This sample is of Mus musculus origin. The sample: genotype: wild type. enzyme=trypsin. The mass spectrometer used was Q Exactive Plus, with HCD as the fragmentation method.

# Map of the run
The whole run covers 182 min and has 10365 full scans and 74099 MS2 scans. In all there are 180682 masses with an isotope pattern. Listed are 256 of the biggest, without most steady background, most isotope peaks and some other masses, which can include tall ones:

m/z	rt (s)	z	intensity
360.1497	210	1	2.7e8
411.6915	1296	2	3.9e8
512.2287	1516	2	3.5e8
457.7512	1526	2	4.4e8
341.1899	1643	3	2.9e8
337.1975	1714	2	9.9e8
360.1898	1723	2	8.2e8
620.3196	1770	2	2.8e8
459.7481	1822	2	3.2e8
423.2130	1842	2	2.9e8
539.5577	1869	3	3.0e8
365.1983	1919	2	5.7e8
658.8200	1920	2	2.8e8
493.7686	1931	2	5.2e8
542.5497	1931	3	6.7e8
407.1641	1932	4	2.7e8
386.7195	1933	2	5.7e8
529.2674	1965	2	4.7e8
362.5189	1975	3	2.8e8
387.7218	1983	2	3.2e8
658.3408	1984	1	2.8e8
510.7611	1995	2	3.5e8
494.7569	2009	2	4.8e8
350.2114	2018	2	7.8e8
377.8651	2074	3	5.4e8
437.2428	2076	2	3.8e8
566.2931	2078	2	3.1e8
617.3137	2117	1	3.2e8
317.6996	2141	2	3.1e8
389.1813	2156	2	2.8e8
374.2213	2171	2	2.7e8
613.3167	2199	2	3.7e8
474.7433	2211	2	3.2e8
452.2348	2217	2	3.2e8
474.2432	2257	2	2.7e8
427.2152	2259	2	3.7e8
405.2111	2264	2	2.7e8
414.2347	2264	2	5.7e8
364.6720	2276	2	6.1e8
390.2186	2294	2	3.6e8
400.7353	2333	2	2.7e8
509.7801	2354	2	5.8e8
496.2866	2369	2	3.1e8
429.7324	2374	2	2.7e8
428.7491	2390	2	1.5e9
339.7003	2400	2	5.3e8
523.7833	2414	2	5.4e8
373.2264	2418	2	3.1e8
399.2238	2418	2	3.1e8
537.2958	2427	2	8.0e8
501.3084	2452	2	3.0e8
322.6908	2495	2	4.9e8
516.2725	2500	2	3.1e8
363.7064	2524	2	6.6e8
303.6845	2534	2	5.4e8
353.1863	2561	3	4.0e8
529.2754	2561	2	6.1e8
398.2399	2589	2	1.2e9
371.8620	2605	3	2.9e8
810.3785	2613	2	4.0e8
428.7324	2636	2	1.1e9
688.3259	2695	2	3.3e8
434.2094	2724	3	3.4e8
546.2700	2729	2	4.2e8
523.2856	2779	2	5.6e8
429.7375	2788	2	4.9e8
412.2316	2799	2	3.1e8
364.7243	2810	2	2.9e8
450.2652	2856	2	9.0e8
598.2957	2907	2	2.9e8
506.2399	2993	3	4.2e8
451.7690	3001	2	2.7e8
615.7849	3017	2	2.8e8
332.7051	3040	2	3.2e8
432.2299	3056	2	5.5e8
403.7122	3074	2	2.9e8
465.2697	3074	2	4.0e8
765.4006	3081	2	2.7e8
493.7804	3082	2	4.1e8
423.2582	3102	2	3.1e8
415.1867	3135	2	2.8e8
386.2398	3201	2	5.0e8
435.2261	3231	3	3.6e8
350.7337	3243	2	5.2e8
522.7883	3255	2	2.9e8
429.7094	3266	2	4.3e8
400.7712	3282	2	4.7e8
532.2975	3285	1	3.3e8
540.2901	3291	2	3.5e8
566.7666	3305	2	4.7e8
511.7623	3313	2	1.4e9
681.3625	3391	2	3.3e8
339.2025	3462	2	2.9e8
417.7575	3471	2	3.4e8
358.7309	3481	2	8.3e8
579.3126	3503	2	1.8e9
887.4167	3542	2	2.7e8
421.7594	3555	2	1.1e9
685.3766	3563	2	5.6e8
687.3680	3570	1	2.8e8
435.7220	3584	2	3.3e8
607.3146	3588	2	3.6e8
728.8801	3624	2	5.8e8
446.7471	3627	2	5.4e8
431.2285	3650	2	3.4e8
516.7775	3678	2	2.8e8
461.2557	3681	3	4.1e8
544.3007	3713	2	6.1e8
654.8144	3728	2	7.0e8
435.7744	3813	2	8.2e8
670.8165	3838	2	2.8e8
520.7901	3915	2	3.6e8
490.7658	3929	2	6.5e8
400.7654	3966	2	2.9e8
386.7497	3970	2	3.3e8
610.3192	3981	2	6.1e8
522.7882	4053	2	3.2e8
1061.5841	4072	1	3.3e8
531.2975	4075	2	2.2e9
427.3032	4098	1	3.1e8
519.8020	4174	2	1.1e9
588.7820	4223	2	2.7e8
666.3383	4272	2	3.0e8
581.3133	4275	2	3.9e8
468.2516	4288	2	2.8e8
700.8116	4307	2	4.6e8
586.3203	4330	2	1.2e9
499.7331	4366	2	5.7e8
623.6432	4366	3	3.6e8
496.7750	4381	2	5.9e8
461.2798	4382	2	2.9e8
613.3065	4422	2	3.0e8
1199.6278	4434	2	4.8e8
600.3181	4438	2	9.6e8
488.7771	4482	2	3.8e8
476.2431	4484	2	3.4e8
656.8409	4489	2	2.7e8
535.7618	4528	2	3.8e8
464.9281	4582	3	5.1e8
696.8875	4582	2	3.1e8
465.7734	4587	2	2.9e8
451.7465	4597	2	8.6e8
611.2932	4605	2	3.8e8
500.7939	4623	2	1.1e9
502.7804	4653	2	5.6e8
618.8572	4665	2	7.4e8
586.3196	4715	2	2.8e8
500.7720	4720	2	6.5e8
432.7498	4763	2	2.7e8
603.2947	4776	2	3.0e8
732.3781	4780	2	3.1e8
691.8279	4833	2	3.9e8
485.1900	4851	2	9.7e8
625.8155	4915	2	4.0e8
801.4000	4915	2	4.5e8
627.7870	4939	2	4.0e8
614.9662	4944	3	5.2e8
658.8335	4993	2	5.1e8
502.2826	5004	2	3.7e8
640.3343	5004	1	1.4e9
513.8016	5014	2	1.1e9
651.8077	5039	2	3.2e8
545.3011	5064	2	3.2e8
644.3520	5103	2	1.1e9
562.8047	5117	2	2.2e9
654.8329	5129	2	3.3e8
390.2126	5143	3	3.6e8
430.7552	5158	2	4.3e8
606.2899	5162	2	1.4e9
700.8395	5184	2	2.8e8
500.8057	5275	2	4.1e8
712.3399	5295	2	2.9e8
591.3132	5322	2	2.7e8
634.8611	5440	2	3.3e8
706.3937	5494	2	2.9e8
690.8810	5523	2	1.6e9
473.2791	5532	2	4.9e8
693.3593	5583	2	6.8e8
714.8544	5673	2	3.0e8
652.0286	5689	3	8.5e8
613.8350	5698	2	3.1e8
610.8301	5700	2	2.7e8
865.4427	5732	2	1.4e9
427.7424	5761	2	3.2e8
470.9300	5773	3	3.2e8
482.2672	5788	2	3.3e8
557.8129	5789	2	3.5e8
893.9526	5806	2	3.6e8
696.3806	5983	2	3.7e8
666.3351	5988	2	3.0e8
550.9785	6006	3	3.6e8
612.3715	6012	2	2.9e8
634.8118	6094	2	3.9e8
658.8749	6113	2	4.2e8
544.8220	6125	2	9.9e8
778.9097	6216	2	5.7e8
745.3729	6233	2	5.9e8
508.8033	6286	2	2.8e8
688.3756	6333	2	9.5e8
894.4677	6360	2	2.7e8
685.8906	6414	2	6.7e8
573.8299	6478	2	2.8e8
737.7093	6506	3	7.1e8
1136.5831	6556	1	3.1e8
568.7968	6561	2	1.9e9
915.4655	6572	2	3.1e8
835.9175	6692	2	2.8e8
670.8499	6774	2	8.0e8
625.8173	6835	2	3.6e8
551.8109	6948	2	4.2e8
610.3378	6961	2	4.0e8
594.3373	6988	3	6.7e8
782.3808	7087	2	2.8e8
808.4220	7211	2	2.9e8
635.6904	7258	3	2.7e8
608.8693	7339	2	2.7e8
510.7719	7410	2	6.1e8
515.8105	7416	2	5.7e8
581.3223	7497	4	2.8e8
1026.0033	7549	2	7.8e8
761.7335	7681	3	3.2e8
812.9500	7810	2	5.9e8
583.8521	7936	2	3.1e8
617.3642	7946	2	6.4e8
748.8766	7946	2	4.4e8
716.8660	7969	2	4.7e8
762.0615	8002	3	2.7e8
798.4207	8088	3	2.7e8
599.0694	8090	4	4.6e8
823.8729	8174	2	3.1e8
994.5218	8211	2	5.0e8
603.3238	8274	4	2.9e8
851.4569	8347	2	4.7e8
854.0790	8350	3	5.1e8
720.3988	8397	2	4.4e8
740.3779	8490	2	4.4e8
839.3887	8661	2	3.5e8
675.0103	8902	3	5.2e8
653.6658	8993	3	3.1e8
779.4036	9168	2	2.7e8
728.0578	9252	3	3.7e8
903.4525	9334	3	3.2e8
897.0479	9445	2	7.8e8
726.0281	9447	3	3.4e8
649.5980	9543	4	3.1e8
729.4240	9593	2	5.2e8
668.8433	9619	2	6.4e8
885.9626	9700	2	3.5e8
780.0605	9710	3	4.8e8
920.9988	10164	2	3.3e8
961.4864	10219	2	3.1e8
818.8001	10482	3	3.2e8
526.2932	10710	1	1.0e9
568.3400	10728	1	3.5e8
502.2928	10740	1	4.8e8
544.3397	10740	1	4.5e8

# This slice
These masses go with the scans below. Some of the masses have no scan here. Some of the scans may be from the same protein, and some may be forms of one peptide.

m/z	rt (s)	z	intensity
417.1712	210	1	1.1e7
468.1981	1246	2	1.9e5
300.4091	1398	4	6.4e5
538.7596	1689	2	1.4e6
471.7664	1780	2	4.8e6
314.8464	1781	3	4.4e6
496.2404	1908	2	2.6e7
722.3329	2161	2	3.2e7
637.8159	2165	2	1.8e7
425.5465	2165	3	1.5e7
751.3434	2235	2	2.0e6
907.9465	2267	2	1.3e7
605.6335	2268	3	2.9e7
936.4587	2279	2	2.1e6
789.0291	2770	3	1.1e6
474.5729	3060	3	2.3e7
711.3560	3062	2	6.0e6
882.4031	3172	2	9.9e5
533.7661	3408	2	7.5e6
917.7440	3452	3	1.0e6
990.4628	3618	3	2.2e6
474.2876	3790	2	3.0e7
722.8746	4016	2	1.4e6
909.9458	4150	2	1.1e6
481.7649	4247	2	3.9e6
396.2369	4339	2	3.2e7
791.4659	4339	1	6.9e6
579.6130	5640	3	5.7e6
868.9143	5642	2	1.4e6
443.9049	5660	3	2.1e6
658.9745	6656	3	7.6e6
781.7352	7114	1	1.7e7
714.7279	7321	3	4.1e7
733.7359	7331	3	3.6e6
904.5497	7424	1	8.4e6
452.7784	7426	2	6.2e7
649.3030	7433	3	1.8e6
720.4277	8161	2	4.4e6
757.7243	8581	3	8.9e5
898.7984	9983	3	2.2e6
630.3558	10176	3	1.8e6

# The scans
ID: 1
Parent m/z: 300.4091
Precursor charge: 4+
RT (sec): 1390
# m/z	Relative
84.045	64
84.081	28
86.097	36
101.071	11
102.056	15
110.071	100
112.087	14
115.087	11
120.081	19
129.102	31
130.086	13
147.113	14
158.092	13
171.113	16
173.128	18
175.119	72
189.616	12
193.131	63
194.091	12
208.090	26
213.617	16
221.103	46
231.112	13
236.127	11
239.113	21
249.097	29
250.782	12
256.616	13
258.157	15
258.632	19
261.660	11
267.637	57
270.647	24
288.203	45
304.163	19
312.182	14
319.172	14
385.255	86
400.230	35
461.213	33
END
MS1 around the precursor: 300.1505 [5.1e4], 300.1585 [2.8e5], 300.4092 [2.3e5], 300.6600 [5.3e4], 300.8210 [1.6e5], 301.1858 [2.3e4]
Possible sequences:
1. HTTSVSPSPAGR selected as M+2 - 35%
2. other - 65%
What each peak is: immonium H = 110.071 | immonium R-NH3 = 112.087 | y1-NH3 = 158.092 | y1 = 175.119 | b2-H2O = 221.103 | b2 = 239.113 | y4 = 400.230

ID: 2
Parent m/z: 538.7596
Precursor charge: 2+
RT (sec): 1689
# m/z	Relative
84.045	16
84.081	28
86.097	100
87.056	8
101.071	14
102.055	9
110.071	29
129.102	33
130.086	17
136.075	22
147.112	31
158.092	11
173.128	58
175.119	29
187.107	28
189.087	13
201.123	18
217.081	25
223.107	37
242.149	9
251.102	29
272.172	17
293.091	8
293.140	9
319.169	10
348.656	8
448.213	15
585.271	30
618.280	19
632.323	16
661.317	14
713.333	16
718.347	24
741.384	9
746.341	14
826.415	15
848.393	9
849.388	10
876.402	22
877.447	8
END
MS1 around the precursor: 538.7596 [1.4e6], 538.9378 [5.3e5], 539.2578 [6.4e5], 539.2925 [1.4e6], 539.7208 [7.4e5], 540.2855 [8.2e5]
Possible sequences:
1. SYLQHESGR - 99%
What each peak is: immonium E-H2O = 84.045 | immonium L/I = 86.097 | immonium Q = 101.071 | immonium E = 102.055 | immonium H = 110.071 | immonium Y = 136.075 | y1-NH3 = 158.092 | y1 = 175.119 | int ES-CO = 189.087 | int ES = 217.081 | a2 = 223.107 | int LQ = 242.149 | b2 = 251.102 | y5^2+ = 293.140 | y3 = 319.169 | y6-NH3^2+ = 348.656 | y4 = 448.213 | y5 = 585.271 | y6 = 713.333 | y7 = 826.415

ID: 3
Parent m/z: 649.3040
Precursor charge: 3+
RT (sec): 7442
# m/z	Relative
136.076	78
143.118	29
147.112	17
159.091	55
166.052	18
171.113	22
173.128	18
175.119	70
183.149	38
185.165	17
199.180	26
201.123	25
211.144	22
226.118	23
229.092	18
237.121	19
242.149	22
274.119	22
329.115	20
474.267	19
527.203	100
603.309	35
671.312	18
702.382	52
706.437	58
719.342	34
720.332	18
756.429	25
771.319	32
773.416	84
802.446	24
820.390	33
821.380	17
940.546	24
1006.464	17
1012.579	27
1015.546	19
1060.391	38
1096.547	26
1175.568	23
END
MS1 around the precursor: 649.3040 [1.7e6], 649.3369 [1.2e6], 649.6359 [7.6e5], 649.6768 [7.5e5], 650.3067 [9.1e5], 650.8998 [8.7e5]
Possible sequences:
1. [Carbamidomethyl]-HSMNPFC[Carbamidomethyl]EIAVEEAVR - 45%
2. H[Carbamidomethyl]SMNPFC[Carbamidomethyl]EIAVEEAVR - 25%
3. other - 30%
The fragments leave the site open.
What each peak is, assuming the first: y1 = 175.119 | y4 = 474.267 | b4 = 527.203 | y5 = 603.309 | y6 = 702.382 | b6 = 771.319 | y7 = 773.416 | y9 = 1015.546 | b8 = 1060.391 | y10 = 1175.568

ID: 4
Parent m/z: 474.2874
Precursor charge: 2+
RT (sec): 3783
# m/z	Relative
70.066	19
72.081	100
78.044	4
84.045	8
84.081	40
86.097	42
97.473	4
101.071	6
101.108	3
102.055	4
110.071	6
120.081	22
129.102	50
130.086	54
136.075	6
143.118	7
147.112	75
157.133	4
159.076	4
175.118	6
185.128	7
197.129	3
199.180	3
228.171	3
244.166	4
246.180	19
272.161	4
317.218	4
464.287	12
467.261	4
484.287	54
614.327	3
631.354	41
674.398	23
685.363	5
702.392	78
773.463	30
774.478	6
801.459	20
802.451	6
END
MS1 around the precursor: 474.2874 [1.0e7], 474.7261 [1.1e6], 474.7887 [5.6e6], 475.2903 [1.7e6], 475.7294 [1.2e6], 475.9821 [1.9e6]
Possible sequences:
1. RVIDFAVK - 99%
What each peak is: immonium V = 72.081 | immonium K-NH3 = 84.081 | immonium L/I = 86.097 | immonium K = 101.108 | immonium F = 120.081 | y1-H2O = 129.102 | y1-NH3 = 130.086 | y1 = 147.112 | y2-H2O = 228.171 | y2 = 246.180 | y3 = 317.218 | y4 = 464.287 | b4-NH3 = 467.261 | b4 = 484.287 | b5-NH3 = 614.327 | b5 = 631.354 | a6 = 674.398 | b6-NH3 = 685.363 | b6 = 702.392 | a7 = 773.463 | b7 = 801.459

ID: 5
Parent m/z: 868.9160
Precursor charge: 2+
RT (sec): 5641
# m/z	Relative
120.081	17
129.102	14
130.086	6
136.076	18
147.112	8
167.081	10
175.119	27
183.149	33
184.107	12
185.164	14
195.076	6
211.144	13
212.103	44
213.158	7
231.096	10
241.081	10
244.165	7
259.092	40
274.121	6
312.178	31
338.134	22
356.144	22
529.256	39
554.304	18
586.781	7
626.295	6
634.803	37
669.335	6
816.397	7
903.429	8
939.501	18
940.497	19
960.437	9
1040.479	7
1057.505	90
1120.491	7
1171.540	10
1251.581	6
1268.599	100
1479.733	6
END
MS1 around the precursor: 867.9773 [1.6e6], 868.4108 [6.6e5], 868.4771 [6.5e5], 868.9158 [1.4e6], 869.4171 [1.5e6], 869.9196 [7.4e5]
Possible sequences:
1. EEPLPNPGSFDELHR - 99%
What each peak is: immonium F = 120.081 | y1 = 175.119 | int PL-CO = 183.149 | int PN-CO = 184.107 | int PL = 211.144 | int PN = 212.103 | a2 = 231.096 | b2-H2O = 241.081 | b2 = 259.092 | y2 = 312.178 | b3-H2O = 338.134 | b3 = 356.144 | y9^2+ = 529.256 | y4 = 554.304 | y11-NH3^2+ = 626.295 | y11^2+ = 634.803 | y5 = 669.335 | y6 = 816.397 | y7 = 903.429 | y9-NH3 = 1040.479 | y9 = 1057.505 | y10 = 1171.540 | y11-NH3 = 1251.581 | y11 = 1268.599

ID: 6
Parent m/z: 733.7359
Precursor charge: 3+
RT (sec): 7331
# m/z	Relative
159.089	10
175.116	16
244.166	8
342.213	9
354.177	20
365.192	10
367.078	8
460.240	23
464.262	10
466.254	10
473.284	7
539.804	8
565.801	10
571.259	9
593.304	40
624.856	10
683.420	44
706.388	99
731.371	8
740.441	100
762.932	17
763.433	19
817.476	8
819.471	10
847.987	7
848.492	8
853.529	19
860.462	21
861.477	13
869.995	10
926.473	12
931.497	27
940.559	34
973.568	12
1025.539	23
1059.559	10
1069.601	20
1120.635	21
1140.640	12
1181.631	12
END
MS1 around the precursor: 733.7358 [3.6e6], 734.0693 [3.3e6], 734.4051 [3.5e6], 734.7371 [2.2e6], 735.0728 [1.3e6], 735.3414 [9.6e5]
Possible sequences:
1. [Carbamidomethyl]-GIHVEIPGAQAESLGPLQVAR - 50%
2. GIH[Carbamidomethyl]VEIPGAQAESLGPLQVAR - 20%
3. other - 30%
The fragments leave the site open.
What each peak is, assuming the first: y1 = 175.116 | y6^2+ = 342.213 | int PGAQ = 354.177 | b3 = 365.192 | b4 = 464.262 | b9^2+ = 466.254 | y4 = 473.284 | b11^2+ = 565.801 | b5 = 593.304 | y6 = 683.420 | b6 = 706.388 | y7 = 740.441 | y8 = 853.529 | b8 = 860.462 | b9 = 931.497 | y9 = 940.559 | b10 = 1059.559 | y10 = 1069.601 | y11 = 1140.640

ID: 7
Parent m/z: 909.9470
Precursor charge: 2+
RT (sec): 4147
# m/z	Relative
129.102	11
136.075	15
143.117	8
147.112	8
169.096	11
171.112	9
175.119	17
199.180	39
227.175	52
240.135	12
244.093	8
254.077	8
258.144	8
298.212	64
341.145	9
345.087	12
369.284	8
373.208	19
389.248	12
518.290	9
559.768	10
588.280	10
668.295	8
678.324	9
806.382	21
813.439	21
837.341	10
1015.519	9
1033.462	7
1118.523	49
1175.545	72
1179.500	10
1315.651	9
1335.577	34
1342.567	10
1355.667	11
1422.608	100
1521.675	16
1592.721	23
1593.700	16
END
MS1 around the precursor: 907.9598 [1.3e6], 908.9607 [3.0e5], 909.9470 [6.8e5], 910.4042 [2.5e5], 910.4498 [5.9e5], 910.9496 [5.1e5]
Possible sequences:
1. IIAVSC[Carbamidomethyl]GPSQC[Carbamidomethyl]QETIR - 99%
What each peak is: int AV-CO = 143.117 | int AV = 171.112 | y1 = 175.119 | a2 = 199.180 | b2 = 227.175 | int AVS-H2O = 240.135 | int AVS = 258.144 | b3 = 298.212 | y3 = 389.248 | y4 = 518.290 | y9^2+ = 559.768 | y10^2+ = 588.280 | y11^2+ = 668.295 | y6 = 806.382 | y9 = 1118.523 | y10 = 1175.545 | y11 = 1335.577 | y12 = 1422.608 | y13 = 1521.675 | y14 = 1592.721

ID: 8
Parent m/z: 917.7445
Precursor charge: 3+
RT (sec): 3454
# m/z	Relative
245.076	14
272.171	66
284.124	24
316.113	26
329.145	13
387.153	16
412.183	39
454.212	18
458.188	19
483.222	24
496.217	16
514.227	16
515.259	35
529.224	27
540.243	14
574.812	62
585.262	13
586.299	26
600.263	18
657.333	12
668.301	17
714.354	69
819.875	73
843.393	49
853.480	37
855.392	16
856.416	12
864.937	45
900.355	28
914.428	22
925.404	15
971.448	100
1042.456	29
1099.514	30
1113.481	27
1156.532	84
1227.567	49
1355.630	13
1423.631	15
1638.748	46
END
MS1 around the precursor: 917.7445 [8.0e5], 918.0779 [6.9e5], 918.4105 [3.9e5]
Possible sequences:
1. DEAAAAAGGEGAAAPGEQAGGAGAEGAAGGEPR - 99%
What each peak is: b2 = 245.076 | y2 = 272.171 | int PGE = 284.124 | b3 = 316.113 | int EQA = 329.145 | b4 = 387.153 | int PGEQ = 412.183 | b5 = 458.188 | int PGEQA = 483.222 | y5 = 515.259 | b6 = 529.224 | int PGEQAG = 540.243 | y6 = 586.299 | b7 = 600.263 | y7 = 657.333 | y8 = 714.354 | y19^2+ = 819.875 | y9 = 843.393 | y20^2+ = 855.392 | b11 = 900.355 | y10 = 914.428 | y11 = 971.448 | b13 = 1042.456 | y13 = 1099.514 | b14 = 1113.481 | y14 = 1156.532 | y15 = 1227.567 | y16 = 1355.630 | y19 = 1638.748

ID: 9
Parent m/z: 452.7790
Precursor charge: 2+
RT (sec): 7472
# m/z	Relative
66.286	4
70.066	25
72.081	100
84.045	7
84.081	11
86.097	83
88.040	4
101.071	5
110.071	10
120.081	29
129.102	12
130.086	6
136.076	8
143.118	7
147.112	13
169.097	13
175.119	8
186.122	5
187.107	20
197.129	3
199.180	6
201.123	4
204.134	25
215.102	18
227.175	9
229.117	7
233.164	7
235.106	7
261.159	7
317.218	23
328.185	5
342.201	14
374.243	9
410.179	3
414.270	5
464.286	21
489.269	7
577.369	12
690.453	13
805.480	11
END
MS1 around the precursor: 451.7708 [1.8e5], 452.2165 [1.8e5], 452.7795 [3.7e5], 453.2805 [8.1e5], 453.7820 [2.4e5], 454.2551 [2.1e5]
Possible sequences:
1. VDLLFLGK - 99%
What each peak is: immonium V = 72.081 | immonium K-NH3 = 84.081 | immonium L/I = 86.097 | immonium D = 88.040 | immonium F = 120.081 | y1-H2O = 129.102 | y1-NH3 = 130.086 | y1 = 147.112 | y2-H2O = 186.122 | a2 = 187.107 | int LL-CO = 199.180 | int DL-CO = 201.123 | y2 = 204.134 | b2 = 215.102 | int LL = 227.175 | int DL = 229.117 | int LF-CO = 233.164 | int LF = 261.159 | y3 = 317.218 | b3 = 328.185 | int DLL = 342.201 | int LLF = 374.243 | y4 = 464.286 | int DLLF = 489.269 | y5 = 577.369 | y6 = 690.453 | y7 = 805.480

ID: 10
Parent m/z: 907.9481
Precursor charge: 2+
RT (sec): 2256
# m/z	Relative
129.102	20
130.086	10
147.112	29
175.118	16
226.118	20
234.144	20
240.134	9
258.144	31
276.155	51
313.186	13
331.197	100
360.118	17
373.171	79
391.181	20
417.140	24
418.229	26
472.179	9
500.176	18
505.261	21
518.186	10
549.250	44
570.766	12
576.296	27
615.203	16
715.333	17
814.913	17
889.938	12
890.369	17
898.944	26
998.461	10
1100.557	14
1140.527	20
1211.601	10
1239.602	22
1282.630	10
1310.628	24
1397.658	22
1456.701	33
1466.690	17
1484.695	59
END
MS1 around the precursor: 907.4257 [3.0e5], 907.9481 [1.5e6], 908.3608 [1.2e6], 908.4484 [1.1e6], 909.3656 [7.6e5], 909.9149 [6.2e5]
Possible sequences:
1. GEATAERPGEAAVASSPSK - 99%
What each peak is: y1-H2O = 129.102 | y1-NH3 = 130.086 | y1 = 147.112 | y2 = 234.144 | int VAS-H2O = 240.134 | int VAS = 258.144 | y3-H2O = 313.186 | y3 = 331.197 | int EATA = 373.171 | y4 = 418.229 | y5 = 505.261 | b12^2+ = 570.766 | y6 = 576.296 | b7 = 715.333 | y17^2+ = 814.913 | precursor-H2O^2+ = 898.944 | b10 = 998.461 | y12 = 1100.557 | b12 = 1140.527 | a13 = 1211.601 | b13 = 1239.602 | a14 = 1282.630 | b14 = 1310.628 | b15 = 1397.658 | a16 = 1456.701 | b16-H2O = 1466.690 | b16 = 1484.695

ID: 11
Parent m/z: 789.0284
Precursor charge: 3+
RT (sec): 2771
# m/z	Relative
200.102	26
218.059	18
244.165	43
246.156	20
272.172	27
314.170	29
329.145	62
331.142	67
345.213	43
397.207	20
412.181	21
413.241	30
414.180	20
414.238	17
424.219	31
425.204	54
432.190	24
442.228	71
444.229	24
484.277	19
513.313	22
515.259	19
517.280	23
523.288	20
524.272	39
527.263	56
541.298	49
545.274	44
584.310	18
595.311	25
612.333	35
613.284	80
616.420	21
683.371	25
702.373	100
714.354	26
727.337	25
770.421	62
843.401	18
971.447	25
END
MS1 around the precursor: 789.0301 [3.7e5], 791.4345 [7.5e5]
Relative to scan 8, this peptide measures about 386.15 Da lighter. Recurring here: that scan's y2, y5, y8, y9 and y11. Moved by the same mass: scan 8's b14 to 727.337 (b10 here).
Possible sequences:
1. AAAGGEGAAAPGEQAGGAGAEGAAGGEPR - 60%
2. other - 40%
What each peak is: y2 = 272.172 | y5 = 515.259 | y8 = 714.354 | b10 = 727.337 | y9 = 843.401 | y11 = 971.447

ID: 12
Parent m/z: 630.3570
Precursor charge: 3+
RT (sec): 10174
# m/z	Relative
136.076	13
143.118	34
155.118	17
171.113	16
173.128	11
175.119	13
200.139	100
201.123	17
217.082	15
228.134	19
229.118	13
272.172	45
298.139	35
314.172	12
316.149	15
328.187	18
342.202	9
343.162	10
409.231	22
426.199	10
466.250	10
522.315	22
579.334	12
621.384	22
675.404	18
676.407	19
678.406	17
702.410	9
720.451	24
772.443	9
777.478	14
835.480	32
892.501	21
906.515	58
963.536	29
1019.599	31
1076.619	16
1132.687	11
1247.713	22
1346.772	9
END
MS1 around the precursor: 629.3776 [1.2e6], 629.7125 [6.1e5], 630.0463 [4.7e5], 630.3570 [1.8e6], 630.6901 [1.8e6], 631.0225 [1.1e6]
Possible sequences:
1. [Carbamidomethyl]-GLDTVVDLLADVVLHPR - 65%
2. other - 35%
What each peak is: int TV-CO = 173.128 | y1 = 175.119 | a2 = 200.139 | int TV = 201.123 | int DT = 217.082 | b2 = 228.134 | int LD = 229.118 | y2 = 272.172 | int DTV-H2O = 298.139 | int VVD = 314.172 | int DTV = 316.149 | int VDL = 328.187 | int DLL = 342.202 | b3 = 343.162 | y3 = 409.231 | b4-H2O = 426.199 | y4 = 522.315 | y5 = 621.384 | y6 = 720.451 | y7 = 835.480 | y8 = 906.515 | y9 = 1019.599 | y10 = 1132.687 | y11 = 1247.713 | y12 = 1346.772

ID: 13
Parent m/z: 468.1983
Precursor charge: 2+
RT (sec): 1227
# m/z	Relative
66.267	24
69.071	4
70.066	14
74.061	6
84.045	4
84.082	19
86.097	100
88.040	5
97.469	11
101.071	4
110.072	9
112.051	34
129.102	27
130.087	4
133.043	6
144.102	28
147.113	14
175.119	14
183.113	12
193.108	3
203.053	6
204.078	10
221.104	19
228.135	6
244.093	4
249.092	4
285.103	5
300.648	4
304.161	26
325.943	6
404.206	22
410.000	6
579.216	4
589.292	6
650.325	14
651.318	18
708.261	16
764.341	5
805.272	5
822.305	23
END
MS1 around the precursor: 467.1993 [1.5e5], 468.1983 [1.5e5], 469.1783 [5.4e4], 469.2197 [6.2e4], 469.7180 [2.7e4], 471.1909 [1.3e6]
Possible sequences:
1. INEC[Carbamidomethyl]DER - 99%
What each peak is: immonium E-H2O = 84.045 | immonium L/I = 86.097 | immonium D = 88.040 | immonium C(cam) = 133.043 | y1 = 175.119 | b2 = 228.135 | y2 = 304.161 | y4 = 579.216 | y5 = 708.261 | y6-NH3 = 805.272 | y6 = 822.305

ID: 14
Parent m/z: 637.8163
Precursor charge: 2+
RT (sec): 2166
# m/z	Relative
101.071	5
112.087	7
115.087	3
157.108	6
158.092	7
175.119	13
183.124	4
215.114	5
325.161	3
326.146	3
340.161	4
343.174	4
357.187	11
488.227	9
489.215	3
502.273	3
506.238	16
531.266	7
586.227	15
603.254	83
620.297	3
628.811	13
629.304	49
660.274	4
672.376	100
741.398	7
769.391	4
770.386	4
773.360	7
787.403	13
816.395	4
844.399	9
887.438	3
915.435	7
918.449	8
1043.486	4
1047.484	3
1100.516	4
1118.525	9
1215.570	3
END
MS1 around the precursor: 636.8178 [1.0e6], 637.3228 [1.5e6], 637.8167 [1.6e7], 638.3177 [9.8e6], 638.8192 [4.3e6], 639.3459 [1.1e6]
Possible sequences:
1. RAEMN[Deamidated]GLAAQGR - 99%
What each peak is: immonium Q = 101.071 | immonium R-NH3 = 112.087 | y1-H2O = 157.108 | y1-NH3 = 158.092 | y1 = 175.119 | y2-NH3 = 215.114 | b3-NH3 = 340.161 | y3-NH3 = 343.174 | b3 = 357.187 | b4 = 488.227 | y5 = 502.273 | b5-NH3 = 586.227 | b5 = 603.254 | precursor-H2O^2+ = 628.811 | precursor-NH3^2+ = 629.304 | b6 = 660.274 | y7 = 672.376 | b7 = 773.360 | y8 = 787.403 | b8 = 844.399 | a9 = 887.438 | b9 = 915.435 | y9 = 918.449 | b10 = 1043.486 | y10 = 1047.484 | b11 = 1100.516 | y11 = 1118.525

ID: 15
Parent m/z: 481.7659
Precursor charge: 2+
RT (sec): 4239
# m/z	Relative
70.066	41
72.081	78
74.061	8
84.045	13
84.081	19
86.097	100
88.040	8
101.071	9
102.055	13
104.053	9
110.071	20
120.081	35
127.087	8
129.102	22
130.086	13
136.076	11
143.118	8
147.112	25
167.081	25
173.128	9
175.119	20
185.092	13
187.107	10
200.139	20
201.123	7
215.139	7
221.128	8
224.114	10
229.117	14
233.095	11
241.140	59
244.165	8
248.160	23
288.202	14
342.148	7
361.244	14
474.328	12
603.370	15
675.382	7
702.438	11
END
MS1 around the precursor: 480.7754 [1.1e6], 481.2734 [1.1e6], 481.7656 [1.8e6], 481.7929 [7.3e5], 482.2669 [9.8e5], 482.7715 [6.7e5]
Possible sequences:
1. EMVEIITK - 99%
What each peak is: immonium V = 72.081 | immonium T = 74.061 | immonium E-H2O = 84.045 | immonium K-NH3 = 84.081 | immonium L/I = 86.097 | a1 = 102.055 | immonium M = 104.053 | y1-H2O = 129.102 | y1-NH3 = 130.086 | y1 = 147.112 | int VE-CO = 201.123 | int IT = 215.139 | int VE = 229.117 | a2 = 233.095 | y2 = 248.160 | b3-H2O = 342.148 | y3 = 361.244 | y4 = 474.328 | y5 = 603.370 | y6 = 702.438

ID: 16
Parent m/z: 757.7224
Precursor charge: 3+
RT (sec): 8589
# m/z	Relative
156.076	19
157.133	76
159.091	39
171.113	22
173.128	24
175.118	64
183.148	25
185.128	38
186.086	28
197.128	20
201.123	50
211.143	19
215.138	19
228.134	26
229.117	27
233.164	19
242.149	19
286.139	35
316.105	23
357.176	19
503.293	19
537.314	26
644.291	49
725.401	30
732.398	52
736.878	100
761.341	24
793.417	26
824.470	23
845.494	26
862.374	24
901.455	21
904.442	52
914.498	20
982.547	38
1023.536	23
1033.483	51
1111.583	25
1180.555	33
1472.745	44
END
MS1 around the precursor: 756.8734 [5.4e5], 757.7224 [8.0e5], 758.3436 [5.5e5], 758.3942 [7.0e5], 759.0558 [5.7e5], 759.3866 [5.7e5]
Possible sequences:
1. ALGDLTDLPTYEHIQAALSSR - 99%
What each peak is: a2 = 157.133 | int LG = 171.113 | int LS-CO = 173.128 | y1 = 175.118 | int LP-CO = 183.148 | b2 = 185.128 | int LT-H2O = 197.128 | int LS = 201.123 | int LP = 211.143 | int LT = 215.138 | int DL = 229.117 | b3 = 242.149 | int LGD = 286.139 | b4 = 357.176 | y7 = 732.398 | y13^2+ = 736.878 | y14^2+ = 793.417 | y16^2+ = 901.455 | y9 = 982.547 | y10 = 1111.583 | y13 = 1472.745

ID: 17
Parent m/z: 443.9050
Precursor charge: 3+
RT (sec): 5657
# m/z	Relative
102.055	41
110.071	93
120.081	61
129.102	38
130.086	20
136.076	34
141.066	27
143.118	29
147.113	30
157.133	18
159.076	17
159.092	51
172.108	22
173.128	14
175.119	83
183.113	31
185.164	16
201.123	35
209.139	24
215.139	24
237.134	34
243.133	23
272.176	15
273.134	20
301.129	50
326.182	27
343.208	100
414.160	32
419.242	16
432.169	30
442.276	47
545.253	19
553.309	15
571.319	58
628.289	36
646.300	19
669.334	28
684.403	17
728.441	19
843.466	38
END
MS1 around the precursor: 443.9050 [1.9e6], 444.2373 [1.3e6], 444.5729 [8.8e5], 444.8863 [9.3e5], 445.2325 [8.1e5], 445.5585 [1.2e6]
Possible sequences:
1. HYMITLEVPAR - 99%
What each peak is: immonium E = 102.055 | immonium H = 110.071 | immonium Y = 136.076 | y3^2+ = 172.108 | y1 = 175.119 | int IT = 215.139 | int LE = 243.133 | b2 = 301.129 | y3-NH3 = 326.182 | y3 = 343.208 | b3-H2O = 414.160 | b3 = 432.169 | y4 = 442.276 | b4 = 545.253 | y5-H2O = 553.309 | y5 = 571.319 | b5-H2O = 628.289 | b5 = 646.300 | y6 = 684.403

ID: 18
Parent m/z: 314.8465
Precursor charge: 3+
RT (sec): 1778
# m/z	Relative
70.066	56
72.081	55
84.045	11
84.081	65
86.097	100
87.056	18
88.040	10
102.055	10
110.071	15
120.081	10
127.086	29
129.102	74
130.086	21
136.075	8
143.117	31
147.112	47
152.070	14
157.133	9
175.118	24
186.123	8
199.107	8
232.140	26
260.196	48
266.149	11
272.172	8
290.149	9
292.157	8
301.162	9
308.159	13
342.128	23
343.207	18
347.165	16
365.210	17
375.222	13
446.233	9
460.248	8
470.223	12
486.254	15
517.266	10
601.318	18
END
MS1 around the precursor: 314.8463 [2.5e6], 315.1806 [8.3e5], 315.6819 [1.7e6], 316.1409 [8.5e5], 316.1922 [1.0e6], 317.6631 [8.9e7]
Possible sequences:
1. NVKPEDIK - 99%
What each peak is: immonium P = 70.066 | immonium V = 72.081 | immonium E-H2O = 84.045 | immonium K-NH3 = 84.081 | immonium L/I = 86.097 | a1 = 87.056 | immonium D = 88.040 | immonium E = 102.055 | y1-H2O = 129.102 | y1-NH3 = 130.086 | y1 = 147.112 | a2 = 186.123 | y2 = 260.196 | y5-H2O^2+ = 292.157 | y5^2+ = 301.162 | int PED = 342.128 | y6^2+ = 365.210 | y3 = 375.222 | int KPED = 470.223 | y4-H2O = 486.254 | y5 = 601.318

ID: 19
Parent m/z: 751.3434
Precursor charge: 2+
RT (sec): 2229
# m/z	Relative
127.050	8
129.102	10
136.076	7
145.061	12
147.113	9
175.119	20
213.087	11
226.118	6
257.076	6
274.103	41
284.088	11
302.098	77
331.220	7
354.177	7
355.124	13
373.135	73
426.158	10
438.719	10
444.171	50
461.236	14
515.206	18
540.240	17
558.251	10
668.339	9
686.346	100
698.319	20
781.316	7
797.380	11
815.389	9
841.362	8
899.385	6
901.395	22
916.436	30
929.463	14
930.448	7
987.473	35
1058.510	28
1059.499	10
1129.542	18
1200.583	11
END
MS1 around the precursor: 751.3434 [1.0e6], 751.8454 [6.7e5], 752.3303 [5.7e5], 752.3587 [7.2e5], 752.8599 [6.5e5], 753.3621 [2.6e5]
Possible sequences:
1. [Carbamidomethyl]-DEAAAATEPGAGAADK - 60%
2. DE[Carbamidomethyl]AAAATEPGAGAADK - 10%
3. D[Carbamidomethyl]EAAAATEPGAGAADK - 5%
4. other - 25%
The fragments leave the site open.
What each peak is, assuming the first: y1-H2O = 129.102 | a1 = 145.061 | y1 = 147.113 | int PGA = 226.118 | a2 = 274.103 | b2-H2O = 284.088 | b2 = 302.098 | int PGAGA = 354.177 | b3-H2O = 355.124 | b3 = 373.135 | b4-H2O = 426.158 | b4 = 444.171 | y5 = 461.236 | b5 = 515.206 | y8-H2O = 668.339 | y8 = 686.346 | y9-H2O = 797.380 | y9 = 815.389 | y10 = 916.436 | y11 = 987.473 | y12 = 1058.510 | y13 = 1129.542 | y14 = 1200.583

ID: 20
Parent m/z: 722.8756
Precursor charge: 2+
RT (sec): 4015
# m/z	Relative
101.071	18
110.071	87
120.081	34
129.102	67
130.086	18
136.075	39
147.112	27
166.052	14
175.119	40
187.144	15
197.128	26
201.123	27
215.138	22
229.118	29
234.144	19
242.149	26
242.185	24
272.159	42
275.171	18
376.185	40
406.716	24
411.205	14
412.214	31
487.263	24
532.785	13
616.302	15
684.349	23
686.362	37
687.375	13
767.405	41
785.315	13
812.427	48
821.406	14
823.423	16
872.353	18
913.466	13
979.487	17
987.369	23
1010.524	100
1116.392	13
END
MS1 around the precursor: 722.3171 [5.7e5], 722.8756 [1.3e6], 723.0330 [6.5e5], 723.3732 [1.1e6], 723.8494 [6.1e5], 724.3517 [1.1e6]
Possible sequences:
1. SAIYPTPVEPSQR - 98%
What each peak is: immonium Q = 101.071 | immonium Y = 136.075 | y1 = 175.119 | b3 = 272.159 | y7^2+ = 406.716 | y4 = 487.263 | y5 = 616.302 | y7 = 812.427 | y8 = 913.466 | y9 = 1010.524

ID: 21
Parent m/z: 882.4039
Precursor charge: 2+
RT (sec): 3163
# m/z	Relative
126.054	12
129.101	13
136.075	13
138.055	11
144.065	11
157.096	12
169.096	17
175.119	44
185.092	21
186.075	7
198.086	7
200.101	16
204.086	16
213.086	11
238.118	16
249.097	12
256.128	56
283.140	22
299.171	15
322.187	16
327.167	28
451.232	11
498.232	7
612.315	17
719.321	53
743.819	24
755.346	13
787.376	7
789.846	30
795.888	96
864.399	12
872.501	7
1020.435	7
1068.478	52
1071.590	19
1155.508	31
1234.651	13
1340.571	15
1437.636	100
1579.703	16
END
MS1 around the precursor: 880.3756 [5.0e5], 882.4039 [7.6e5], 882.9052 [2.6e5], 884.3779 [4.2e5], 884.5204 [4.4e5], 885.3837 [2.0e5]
Possible sequences:
1. SPAAPGQSPTGSVC[Carbamidomethyl]YER - 90%
What each peak is: immonium Y = 136.075 | a2 = 157.096 | int PA = 169.096 | y1 = 175.119 | b2 = 185.092 | b3-H2O = 238.118 | b3 = 256.128 | int PGQ = 283.140 | a4 = 299.171 | b4 = 327.167 | y13^2+ = 719.321 | y9 = 1068.478 | y10 = 1155.508 | y12 = 1340.571 | y13 = 1437.636 | y15 = 1579.703

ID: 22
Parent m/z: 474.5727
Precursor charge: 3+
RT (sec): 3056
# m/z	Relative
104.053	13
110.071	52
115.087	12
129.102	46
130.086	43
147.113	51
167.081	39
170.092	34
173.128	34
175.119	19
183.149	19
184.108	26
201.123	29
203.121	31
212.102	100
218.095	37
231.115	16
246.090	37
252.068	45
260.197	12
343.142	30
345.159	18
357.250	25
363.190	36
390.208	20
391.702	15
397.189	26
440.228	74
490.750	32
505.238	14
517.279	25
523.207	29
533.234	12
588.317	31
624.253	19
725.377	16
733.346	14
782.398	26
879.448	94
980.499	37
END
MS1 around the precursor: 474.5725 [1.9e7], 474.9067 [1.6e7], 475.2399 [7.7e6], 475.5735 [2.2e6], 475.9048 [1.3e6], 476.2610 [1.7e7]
Possible sequences:
1. PNMVTPGHAC[Carbamidomethyl]PIK - 99%
What each peak is: immonium M = 104.053 | immonium H = 110.071 | y1-H2O = 129.102 | y1-NH3 = 130.086 | y1 = 147.113 | int VT-CO = 173.128 | a2 = 184.108 | int VT = 201.123 | int MV-CO = 203.121 | b2 = 212.102 | int NM-CO = 218.095 | int MV = 231.115 | int NM = 246.090 | y2 = 260.197 | b3 = 343.142 | int NMV = 345.159 | y3 = 357.250 | y6^2+ = 363.190 | y7^2+ = 391.702 | y8^2+ = 440.228 | y9^2+ = 490.750 | y4 = 517.279 | int PGHAC[Carbamidomethyl] = 523.207 | b10^2+ = 533.234 | y5 = 588.317 | y6 = 725.377 | y7 = 782.398 | y8 = 879.448 | y9 = 980.499

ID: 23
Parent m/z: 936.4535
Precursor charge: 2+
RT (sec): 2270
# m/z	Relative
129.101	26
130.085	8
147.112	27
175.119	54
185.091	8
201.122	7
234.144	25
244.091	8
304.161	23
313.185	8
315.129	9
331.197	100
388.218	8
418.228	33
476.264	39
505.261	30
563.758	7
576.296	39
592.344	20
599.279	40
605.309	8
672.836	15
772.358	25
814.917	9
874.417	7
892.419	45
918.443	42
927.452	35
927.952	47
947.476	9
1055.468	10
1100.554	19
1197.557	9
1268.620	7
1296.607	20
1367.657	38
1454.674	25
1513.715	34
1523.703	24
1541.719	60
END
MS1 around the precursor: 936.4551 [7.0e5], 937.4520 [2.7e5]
Possible sequences:
1. [Carbamidomethyl]-GEATAERPGEAAVASSPSK - 50%
2. GE[Carbamidomethyl]ATAERPGEAAVASSPSK - 20%
3. other - 30%
The fragments leave the site open.
What each peak is, assuming the first: y1-H2O = 129.101 | y1-NH3 = 130.085 | y1 = 147.112 | int SP = 185.091 | y2 = 234.144 | b2 = 244.091 | y3-H2O = 313.185 | b3 = 315.129 | y3 = 331.197 | y4 = 418.228 | y5 = 505.261 | b11^2+ = 563.758 | y6 = 576.296 | b12^2+ = 599.279 | b7 = 772.358 | y17^2+ = 814.917 | precursor-H2O^2+ = 927.452 | precursor-NH3^2+ = 927.952 | b10 = 1055.468 | y12 = 1100.554 | b12 = 1197.557 | a13 = 1268.620 | b13 = 1296.607 | b14 = 1367.657 | b15 = 1454.674 | a16 = 1513.715 | b16-H2O = 1523.703 | b16 = 1541.719

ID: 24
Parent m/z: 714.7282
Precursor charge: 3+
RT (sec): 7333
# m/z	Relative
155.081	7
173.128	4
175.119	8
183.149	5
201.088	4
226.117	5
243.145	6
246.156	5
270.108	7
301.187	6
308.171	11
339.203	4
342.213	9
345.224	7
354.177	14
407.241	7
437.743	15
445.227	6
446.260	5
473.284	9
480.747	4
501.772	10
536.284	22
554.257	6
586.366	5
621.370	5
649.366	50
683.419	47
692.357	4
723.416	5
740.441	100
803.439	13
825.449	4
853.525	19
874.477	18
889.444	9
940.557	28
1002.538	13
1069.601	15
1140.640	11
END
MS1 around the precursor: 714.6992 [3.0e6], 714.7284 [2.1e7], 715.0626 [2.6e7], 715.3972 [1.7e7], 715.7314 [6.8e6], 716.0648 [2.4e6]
Possible sequences:
1. GIHVEIPGAQAESLGPLQVAR - 99%
What each peak is: int PG = 155.081 | y1 = 175.119 | int AE = 201.088 | int PGA = 226.117 | y2 = 246.156 | b3 = 308.171 | int PLQ = 339.203 | y6^2+ = 342.213 | y3 = 345.224 | int PGAQ = 354.177 | b4 = 407.241 | b9^2+ = 437.743 | y4 = 473.284 | b10^2+ = 501.772 | b5 = 536.284 | int PGAQAE = 554.257 | y5 = 586.366 | a6 = 621.370 | b6 = 649.366 | y6 = 683.419 | y7-NH3 = 723.416 | y7 = 740.441 | b8 = 803.439 | y8 = 853.525 | b9 = 874.477 | y9 = 940.557 | b10 = 1002.538 | y10 = 1069.601 | y11 = 1140.640

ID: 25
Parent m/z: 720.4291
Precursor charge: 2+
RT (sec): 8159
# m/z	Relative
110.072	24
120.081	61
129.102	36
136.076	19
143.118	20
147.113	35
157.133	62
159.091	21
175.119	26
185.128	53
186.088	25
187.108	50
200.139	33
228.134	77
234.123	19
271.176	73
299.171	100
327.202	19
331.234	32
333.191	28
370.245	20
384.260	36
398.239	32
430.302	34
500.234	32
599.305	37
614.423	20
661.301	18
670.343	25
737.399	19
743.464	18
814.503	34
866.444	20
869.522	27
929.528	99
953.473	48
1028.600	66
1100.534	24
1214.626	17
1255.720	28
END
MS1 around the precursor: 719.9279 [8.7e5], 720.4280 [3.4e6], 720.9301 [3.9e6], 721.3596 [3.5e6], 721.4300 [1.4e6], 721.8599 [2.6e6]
Possible sequences:
1. LQGLREAQRQIK - 85%
2. other - 15%
What each peak is: y1-H2O = 129.102 | y1 = 147.113 | a3 = 271.176 | b3 = 299.171 | y3-H2O = 370.245 | y6 = 743.464 | y8 = 1028.600
Probable co-eluting peptide: AGVNFSEFTGVWK [z=2] - b3 = 228.134 | y2 = 333.191 | y6 = 737.399 | y7 = 866.444 | y8 = 953.473 | y9 = 1100.534

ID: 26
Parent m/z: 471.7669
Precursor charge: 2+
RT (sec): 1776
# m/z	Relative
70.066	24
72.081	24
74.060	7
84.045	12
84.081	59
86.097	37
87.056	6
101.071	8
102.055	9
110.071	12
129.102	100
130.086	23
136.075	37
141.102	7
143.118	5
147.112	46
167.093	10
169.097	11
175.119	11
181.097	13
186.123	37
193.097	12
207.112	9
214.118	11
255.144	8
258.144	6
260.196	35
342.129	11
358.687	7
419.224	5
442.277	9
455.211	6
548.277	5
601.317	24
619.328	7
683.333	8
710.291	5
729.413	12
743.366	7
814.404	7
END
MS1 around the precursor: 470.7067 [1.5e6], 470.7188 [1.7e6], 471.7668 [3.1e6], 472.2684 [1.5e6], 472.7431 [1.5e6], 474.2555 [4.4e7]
Same neutral mass as scan 18, in a different charge state and at about the same time. Shared peaks include that scan's y1, y2 and y5.
Possible sequences:
1. NVKPEDIK - 95%
What each peak is: immonium P = 70.066 | immonium V = 72.081 | immonium E-H2O = 84.045 | immonium K-NH3 = 84.081 | immonium L/I = 86.097 | a1 = 87.056 | immonium E = 102.055 | y1-H2O = 129.102 | y1-NH3 = 130.086 | y1 = 147.112 | a2 = 186.123 | b2 = 214.118 | y2 = 260.196 | int PED = 342.129 | int PEDI = 455.211 | y5 = 601.317 | b6 = 683.333 | y6 = 729.413

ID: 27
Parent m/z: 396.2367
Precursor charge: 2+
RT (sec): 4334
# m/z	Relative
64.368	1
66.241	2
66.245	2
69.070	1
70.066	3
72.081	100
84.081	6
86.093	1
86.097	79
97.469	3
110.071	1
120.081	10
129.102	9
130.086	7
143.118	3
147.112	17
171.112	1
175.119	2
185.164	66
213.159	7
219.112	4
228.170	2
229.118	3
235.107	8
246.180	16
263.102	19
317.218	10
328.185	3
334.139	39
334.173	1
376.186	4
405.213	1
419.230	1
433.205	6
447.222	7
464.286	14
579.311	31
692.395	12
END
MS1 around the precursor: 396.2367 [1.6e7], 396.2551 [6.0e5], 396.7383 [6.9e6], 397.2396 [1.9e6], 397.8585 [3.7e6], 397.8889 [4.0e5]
Against scan 4, the neutral mass is about 156.10 Da lighter. Shared peaks include scan 4's y1, y2, y3 and y4. Shifted by that mass: that scan's b4 to 328.185 (b3 here).
Possible sequences:
1. VIDFAVK - 99%
What each peak is: immonium V = 72.081 | immonium K-NH3 = 84.081 | immonium L/I = 86.097 | immonium F = 120.081 | y1-H2O = 129.102 | y1-NH3 = 130.086 | int AV-CO = 143.118 | y1 = 147.112 | int AV = 171.112 | a2 = 185.164 | b2 = 213.159 | int FA = 219.112 | y2-H2O = 228.170 | int ID = 229.118 | int DF-CO = 235.107 | y2 = 246.180 | int DF = 263.102 | y3 = 317.218 | b3 = 328.185 | int DFA = 334.139 | int IDF = 376.186 | int DFAV = 433.205 | int IDFA = 447.222 | y4 = 464.286 | y5 = 579.311 | y6 = 692.395

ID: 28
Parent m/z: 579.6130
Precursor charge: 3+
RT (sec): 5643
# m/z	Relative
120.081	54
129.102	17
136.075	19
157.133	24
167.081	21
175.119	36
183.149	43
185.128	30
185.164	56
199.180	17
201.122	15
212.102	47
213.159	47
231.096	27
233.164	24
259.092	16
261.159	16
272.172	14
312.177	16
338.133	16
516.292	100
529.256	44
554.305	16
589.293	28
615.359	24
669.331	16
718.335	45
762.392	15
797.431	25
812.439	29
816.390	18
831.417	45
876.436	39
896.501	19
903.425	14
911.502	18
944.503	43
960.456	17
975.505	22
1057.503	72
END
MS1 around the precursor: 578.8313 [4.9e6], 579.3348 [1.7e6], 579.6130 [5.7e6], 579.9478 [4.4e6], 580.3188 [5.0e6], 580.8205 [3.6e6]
Same neutral mass as scan 5, at another charge and at about the same time. Shared peaks include scan 5's y1, y2, y4, y5, y6, y7, y9 and y9^2+.
Possible sequences:
1. EEPLPNPGSFDELHR - 99%
What each peak is: immonium F = 120.081 | y1 = 175.119 | a2 = 231.096 | b2 = 259.092 | y2 = 312.177 | b3-H2O = 338.133 | y9^2+ = 529.256 | y4 = 554.305 | y5 = 669.331 | y6 = 816.390 | y7 = 903.425 | y8 = 960.456 | y9 = 1057.503

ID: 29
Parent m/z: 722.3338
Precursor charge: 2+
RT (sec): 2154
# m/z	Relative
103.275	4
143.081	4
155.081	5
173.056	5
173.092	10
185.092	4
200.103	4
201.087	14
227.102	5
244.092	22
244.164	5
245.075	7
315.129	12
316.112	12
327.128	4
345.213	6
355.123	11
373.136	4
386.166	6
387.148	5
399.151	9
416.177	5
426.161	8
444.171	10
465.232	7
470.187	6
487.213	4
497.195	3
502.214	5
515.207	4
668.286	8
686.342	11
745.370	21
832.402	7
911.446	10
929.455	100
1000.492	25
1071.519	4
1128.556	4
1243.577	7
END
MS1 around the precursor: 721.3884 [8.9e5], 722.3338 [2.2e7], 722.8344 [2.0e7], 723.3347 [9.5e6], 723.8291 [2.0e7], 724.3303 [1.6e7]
Possible sequences:
1. AEDGAAPSPSSETPK - 99%
What each peak is: int AA = 143.081 | int DG = 173.056 | a2 = 173.092 | int PS = 185.092 | int GAA = 200.103 | b2 = 201.087 | int DGA = 244.092 | y2 = 244.164 | int ED = 245.075 | int DGAA = 315.129 | b3 = 316.112 | y3 = 345.213 | b4-H2O = 355.123 | b4 = 373.136 | a5 = 416.177 | b5-H2O = 426.161 | b5 = 444.171 | y9^2+ = 465.232 | a6 = 487.213 | b6-H2O = 497.195 | int PSSET = 502.214 | b6 = 515.207 | y7 = 745.370 | y8 = 832.402 | y9-H2O = 911.446 | y9 = 929.455 | y10 = 1000.492 | y11 = 1071.519 | y12 = 1128.556 | y13 = 1243.577

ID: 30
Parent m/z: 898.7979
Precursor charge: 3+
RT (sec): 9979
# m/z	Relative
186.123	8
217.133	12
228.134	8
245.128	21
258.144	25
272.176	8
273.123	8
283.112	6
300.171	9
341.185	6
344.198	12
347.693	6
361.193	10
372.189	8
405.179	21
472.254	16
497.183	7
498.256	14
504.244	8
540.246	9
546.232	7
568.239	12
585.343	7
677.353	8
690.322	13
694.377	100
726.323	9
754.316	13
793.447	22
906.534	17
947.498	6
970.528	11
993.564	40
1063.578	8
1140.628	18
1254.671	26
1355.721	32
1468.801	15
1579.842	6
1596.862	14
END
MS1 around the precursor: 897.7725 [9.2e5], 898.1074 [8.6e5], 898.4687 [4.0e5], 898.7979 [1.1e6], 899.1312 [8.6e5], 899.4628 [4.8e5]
Possible sequences:
1. SGLM[Oxidation]YWPFVQLTNFSLVPVHWR selected as M+1 - 99%
What each peak is: int PF-CO = 217.133 | int VQ = 228.134 | int PF = 245.128 | b3 = 258.144 | int PFV = 344.198 | y5^2+ = 347.693 | y2 = 361.193 | b4 = 405.179 | int PFVQ = 472.254 | int M[Oxidation]YW = 497.183 | y3 = 498.256 | b5-CH4SO = 504.244 | a5 = 540.246 | b5 = 568.239 | y5-NH3 = 677.353 | b6-CH4SO = 690.322 | y5 = 694.377 | a6 = 726.323 | b6 = 754.316 | y6 = 793.447 | y7 = 906.534 | y16^2+ = 970.528 | y8 = 993.564 | y17^2+ = 1063.578 | y9 = 1140.628 | y10 = 1254.671 | y11 = 1355.721 | y12 = 1468.801 | y13-NH3 = 1579.842 | y13 = 1596.862

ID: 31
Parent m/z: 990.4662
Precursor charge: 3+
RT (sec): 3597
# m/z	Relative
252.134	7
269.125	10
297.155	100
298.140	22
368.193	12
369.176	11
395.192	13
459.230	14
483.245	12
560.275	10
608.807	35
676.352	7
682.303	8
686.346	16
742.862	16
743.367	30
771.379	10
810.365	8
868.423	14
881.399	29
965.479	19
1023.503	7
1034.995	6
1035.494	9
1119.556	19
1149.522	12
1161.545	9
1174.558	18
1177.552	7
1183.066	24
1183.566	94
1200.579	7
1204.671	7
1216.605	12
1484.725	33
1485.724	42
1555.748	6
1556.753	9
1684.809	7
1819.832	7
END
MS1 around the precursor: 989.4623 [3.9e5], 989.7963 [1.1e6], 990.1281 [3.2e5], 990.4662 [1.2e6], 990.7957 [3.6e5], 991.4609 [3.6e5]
Possible sequences:
1. EEPASGSAATPAAAEK[Carbamidomethyl]DEAAAATEPGAGAADK - 20%
2. EEPASGSAATPAAAEKDE[Carbamidomethyl]AAAATEPGAGAADK - 5%
3. other - 75%
The fragments leave the site open.
What each peak is, assuming the first: y8 = 686.346 | y22^2+ = 1034.995 | y22^2+ isotope = 1035.494 | y14-NH3 = 1183.566 | y14 = 1200.579

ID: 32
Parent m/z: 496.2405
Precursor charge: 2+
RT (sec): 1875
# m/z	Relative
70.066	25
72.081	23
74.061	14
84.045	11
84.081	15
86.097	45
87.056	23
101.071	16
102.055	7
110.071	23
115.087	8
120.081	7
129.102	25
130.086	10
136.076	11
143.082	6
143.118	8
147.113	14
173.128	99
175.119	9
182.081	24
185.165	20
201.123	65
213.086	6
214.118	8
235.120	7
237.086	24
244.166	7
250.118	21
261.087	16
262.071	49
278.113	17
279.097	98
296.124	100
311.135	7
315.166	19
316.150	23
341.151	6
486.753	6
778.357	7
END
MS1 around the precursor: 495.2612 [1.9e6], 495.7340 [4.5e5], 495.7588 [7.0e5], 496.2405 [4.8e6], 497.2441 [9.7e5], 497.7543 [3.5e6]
Possible sequences: not identified

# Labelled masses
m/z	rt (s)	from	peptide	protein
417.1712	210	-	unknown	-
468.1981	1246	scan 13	INEC[Carbamidomethyl]DER	Fastkd2
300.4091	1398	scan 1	HTTSVSPSPAGR selected as M+2 (only a guess)	Dock4, if the peptide is right
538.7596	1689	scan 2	SYLQHESGR	Bcs1l
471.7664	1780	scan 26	NVKPEDIK	Pmpca
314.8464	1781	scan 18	NVKPEDIK	Pmpca
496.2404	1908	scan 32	unknown	-
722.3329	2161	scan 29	AEDGAAPSPSSETPK	Marcks
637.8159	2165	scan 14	RAEMN[Deamidated]GLAAQGR	Aldoc
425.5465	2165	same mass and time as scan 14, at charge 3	RAEMN[Deamidated]GLAAQGR	Aldoc
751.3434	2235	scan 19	[Carbamidomethyl]-DEAAAATEPGAGAADK (uncertain)	Marcks, if the peptide is right
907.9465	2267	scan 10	GEATAERPGEAAVASSPSK	Marcks
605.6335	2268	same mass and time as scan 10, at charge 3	GEATAERPGEAAVASSPSK	Marcks
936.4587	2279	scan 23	[Carbamidomethyl]-GEATAERPGEAAVASSPSK (only a guess)	Marcks, if the peptide is right
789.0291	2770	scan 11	AAAGGEGAAAPGEQAGGAGAEGAAGGEPR (uncertain)	Marcks, if the peptide is right
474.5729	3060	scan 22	PNMVTPGHAC[Carbamidomethyl]PIK	Aldoc
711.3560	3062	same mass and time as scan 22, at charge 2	PNMVTPGHAC[Carbamidomethyl]PIK	Aldoc
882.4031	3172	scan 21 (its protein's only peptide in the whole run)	SPAAPGQSPTGSVC[Carbamidomethyl]YER	Csde1 (rests on one peptide)
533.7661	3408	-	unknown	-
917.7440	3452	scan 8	DEAAAAAGGEGAAAPGEQAGGAGAEGAAGGEPR	Marcks
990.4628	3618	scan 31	EEPASGSAATPAAAEK[Carbamidomethyl]DEAAAATEPGAGAADK (only a guess)	Marcks, if the peptide is right
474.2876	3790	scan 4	RVIDFAVK	Etfb
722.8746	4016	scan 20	SAIYPTPVEPSQR	Dock4
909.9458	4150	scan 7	IIAVSC[Carbamidomethyl]GPSQC[Carbamidomethyl]QETIR	Etfb
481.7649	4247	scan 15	EMVEIITK	Pmpca
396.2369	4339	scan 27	VIDFAVK	Etfb
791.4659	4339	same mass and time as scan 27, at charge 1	VIDFAVK	Etfb
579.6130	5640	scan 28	EEPLPNPGSFDELHR	Tomm40l
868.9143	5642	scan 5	EEPLPNPGSFDELHR	Tomm40l
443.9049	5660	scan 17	HYMITLEVPAR	Bcs1l
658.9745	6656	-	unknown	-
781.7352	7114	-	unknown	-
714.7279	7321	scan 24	GIHVEIPGAQAESLGPLQVAR	Etfb
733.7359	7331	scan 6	[Carbamidomethyl]-GIHVEIPGAQAESLGPLQVAR (uncertain)	Etfb, if the peptide is right
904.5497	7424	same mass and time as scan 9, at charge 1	VDLLFLGK	Etfb
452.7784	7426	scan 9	VDLLFLGK	Etfb
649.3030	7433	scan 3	[Carbamidomethyl]-HSMNPFC[Carbamidomethyl]EIAVEEAVR (only a guess)	Etfb, if the peptide is right
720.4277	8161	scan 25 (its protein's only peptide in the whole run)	LQGLREAQRQIK	Crlf3 (rests on one peptide)
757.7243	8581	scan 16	ALGDLTDLPTYEHIQAALSSR	Pmpca
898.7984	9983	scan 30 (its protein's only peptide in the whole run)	SGLM[Oxidation]YWPFVQLTNFSLVPVHWR selected as M+1	Mpv17l (rests on one peptide)
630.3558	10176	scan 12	[Carbamidomethyl]-GLDTVVDLLADVVLHPR (uncertain)	Pmpca, if the peptide is right

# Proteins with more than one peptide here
- Scans 2 and 17: 2 peptides of Mitochondrial chaperone BCS1 (Bcs1l, Q9CZP5). These scans cover residues 46-56 and 82-90 of its 418 residues.
- Scans 4, 7, 9, 24 and 27: 5 peptides of Electron transfer flavoprotein subunit beta (Etfb, Q9DCW4). These scans cover residues 12-19, 61-76, 86-106 and 117-124 of its 255 residues. Scans 3 and 6 may belong here too.
- Scans 8, 10 and 29: 3 peptides of Myristoylated alanine-rich C-kinase substrate (Marcks, P26645). These scans cover residues 12-30, 131-145 and 187-219 of its 309 residues. Scans 11, 19, 23 and 31 may belong here too.
- Scans 14 and 22: 2 peptides of Fructose-bisphosphate aldolase C (Aldoc, P05063). These scans cover residues 231-243 and 331-342 of its 363 residues.
- Scans 15, 16, 18 and 26: 3 peptides of Mitochondrial-processing peptidase subunit alpha (Pmpca, Q9DC61). These scans cover residues 402-409, 470-477 and 492-512 of its 524 residues. Scan 12 may belong here too.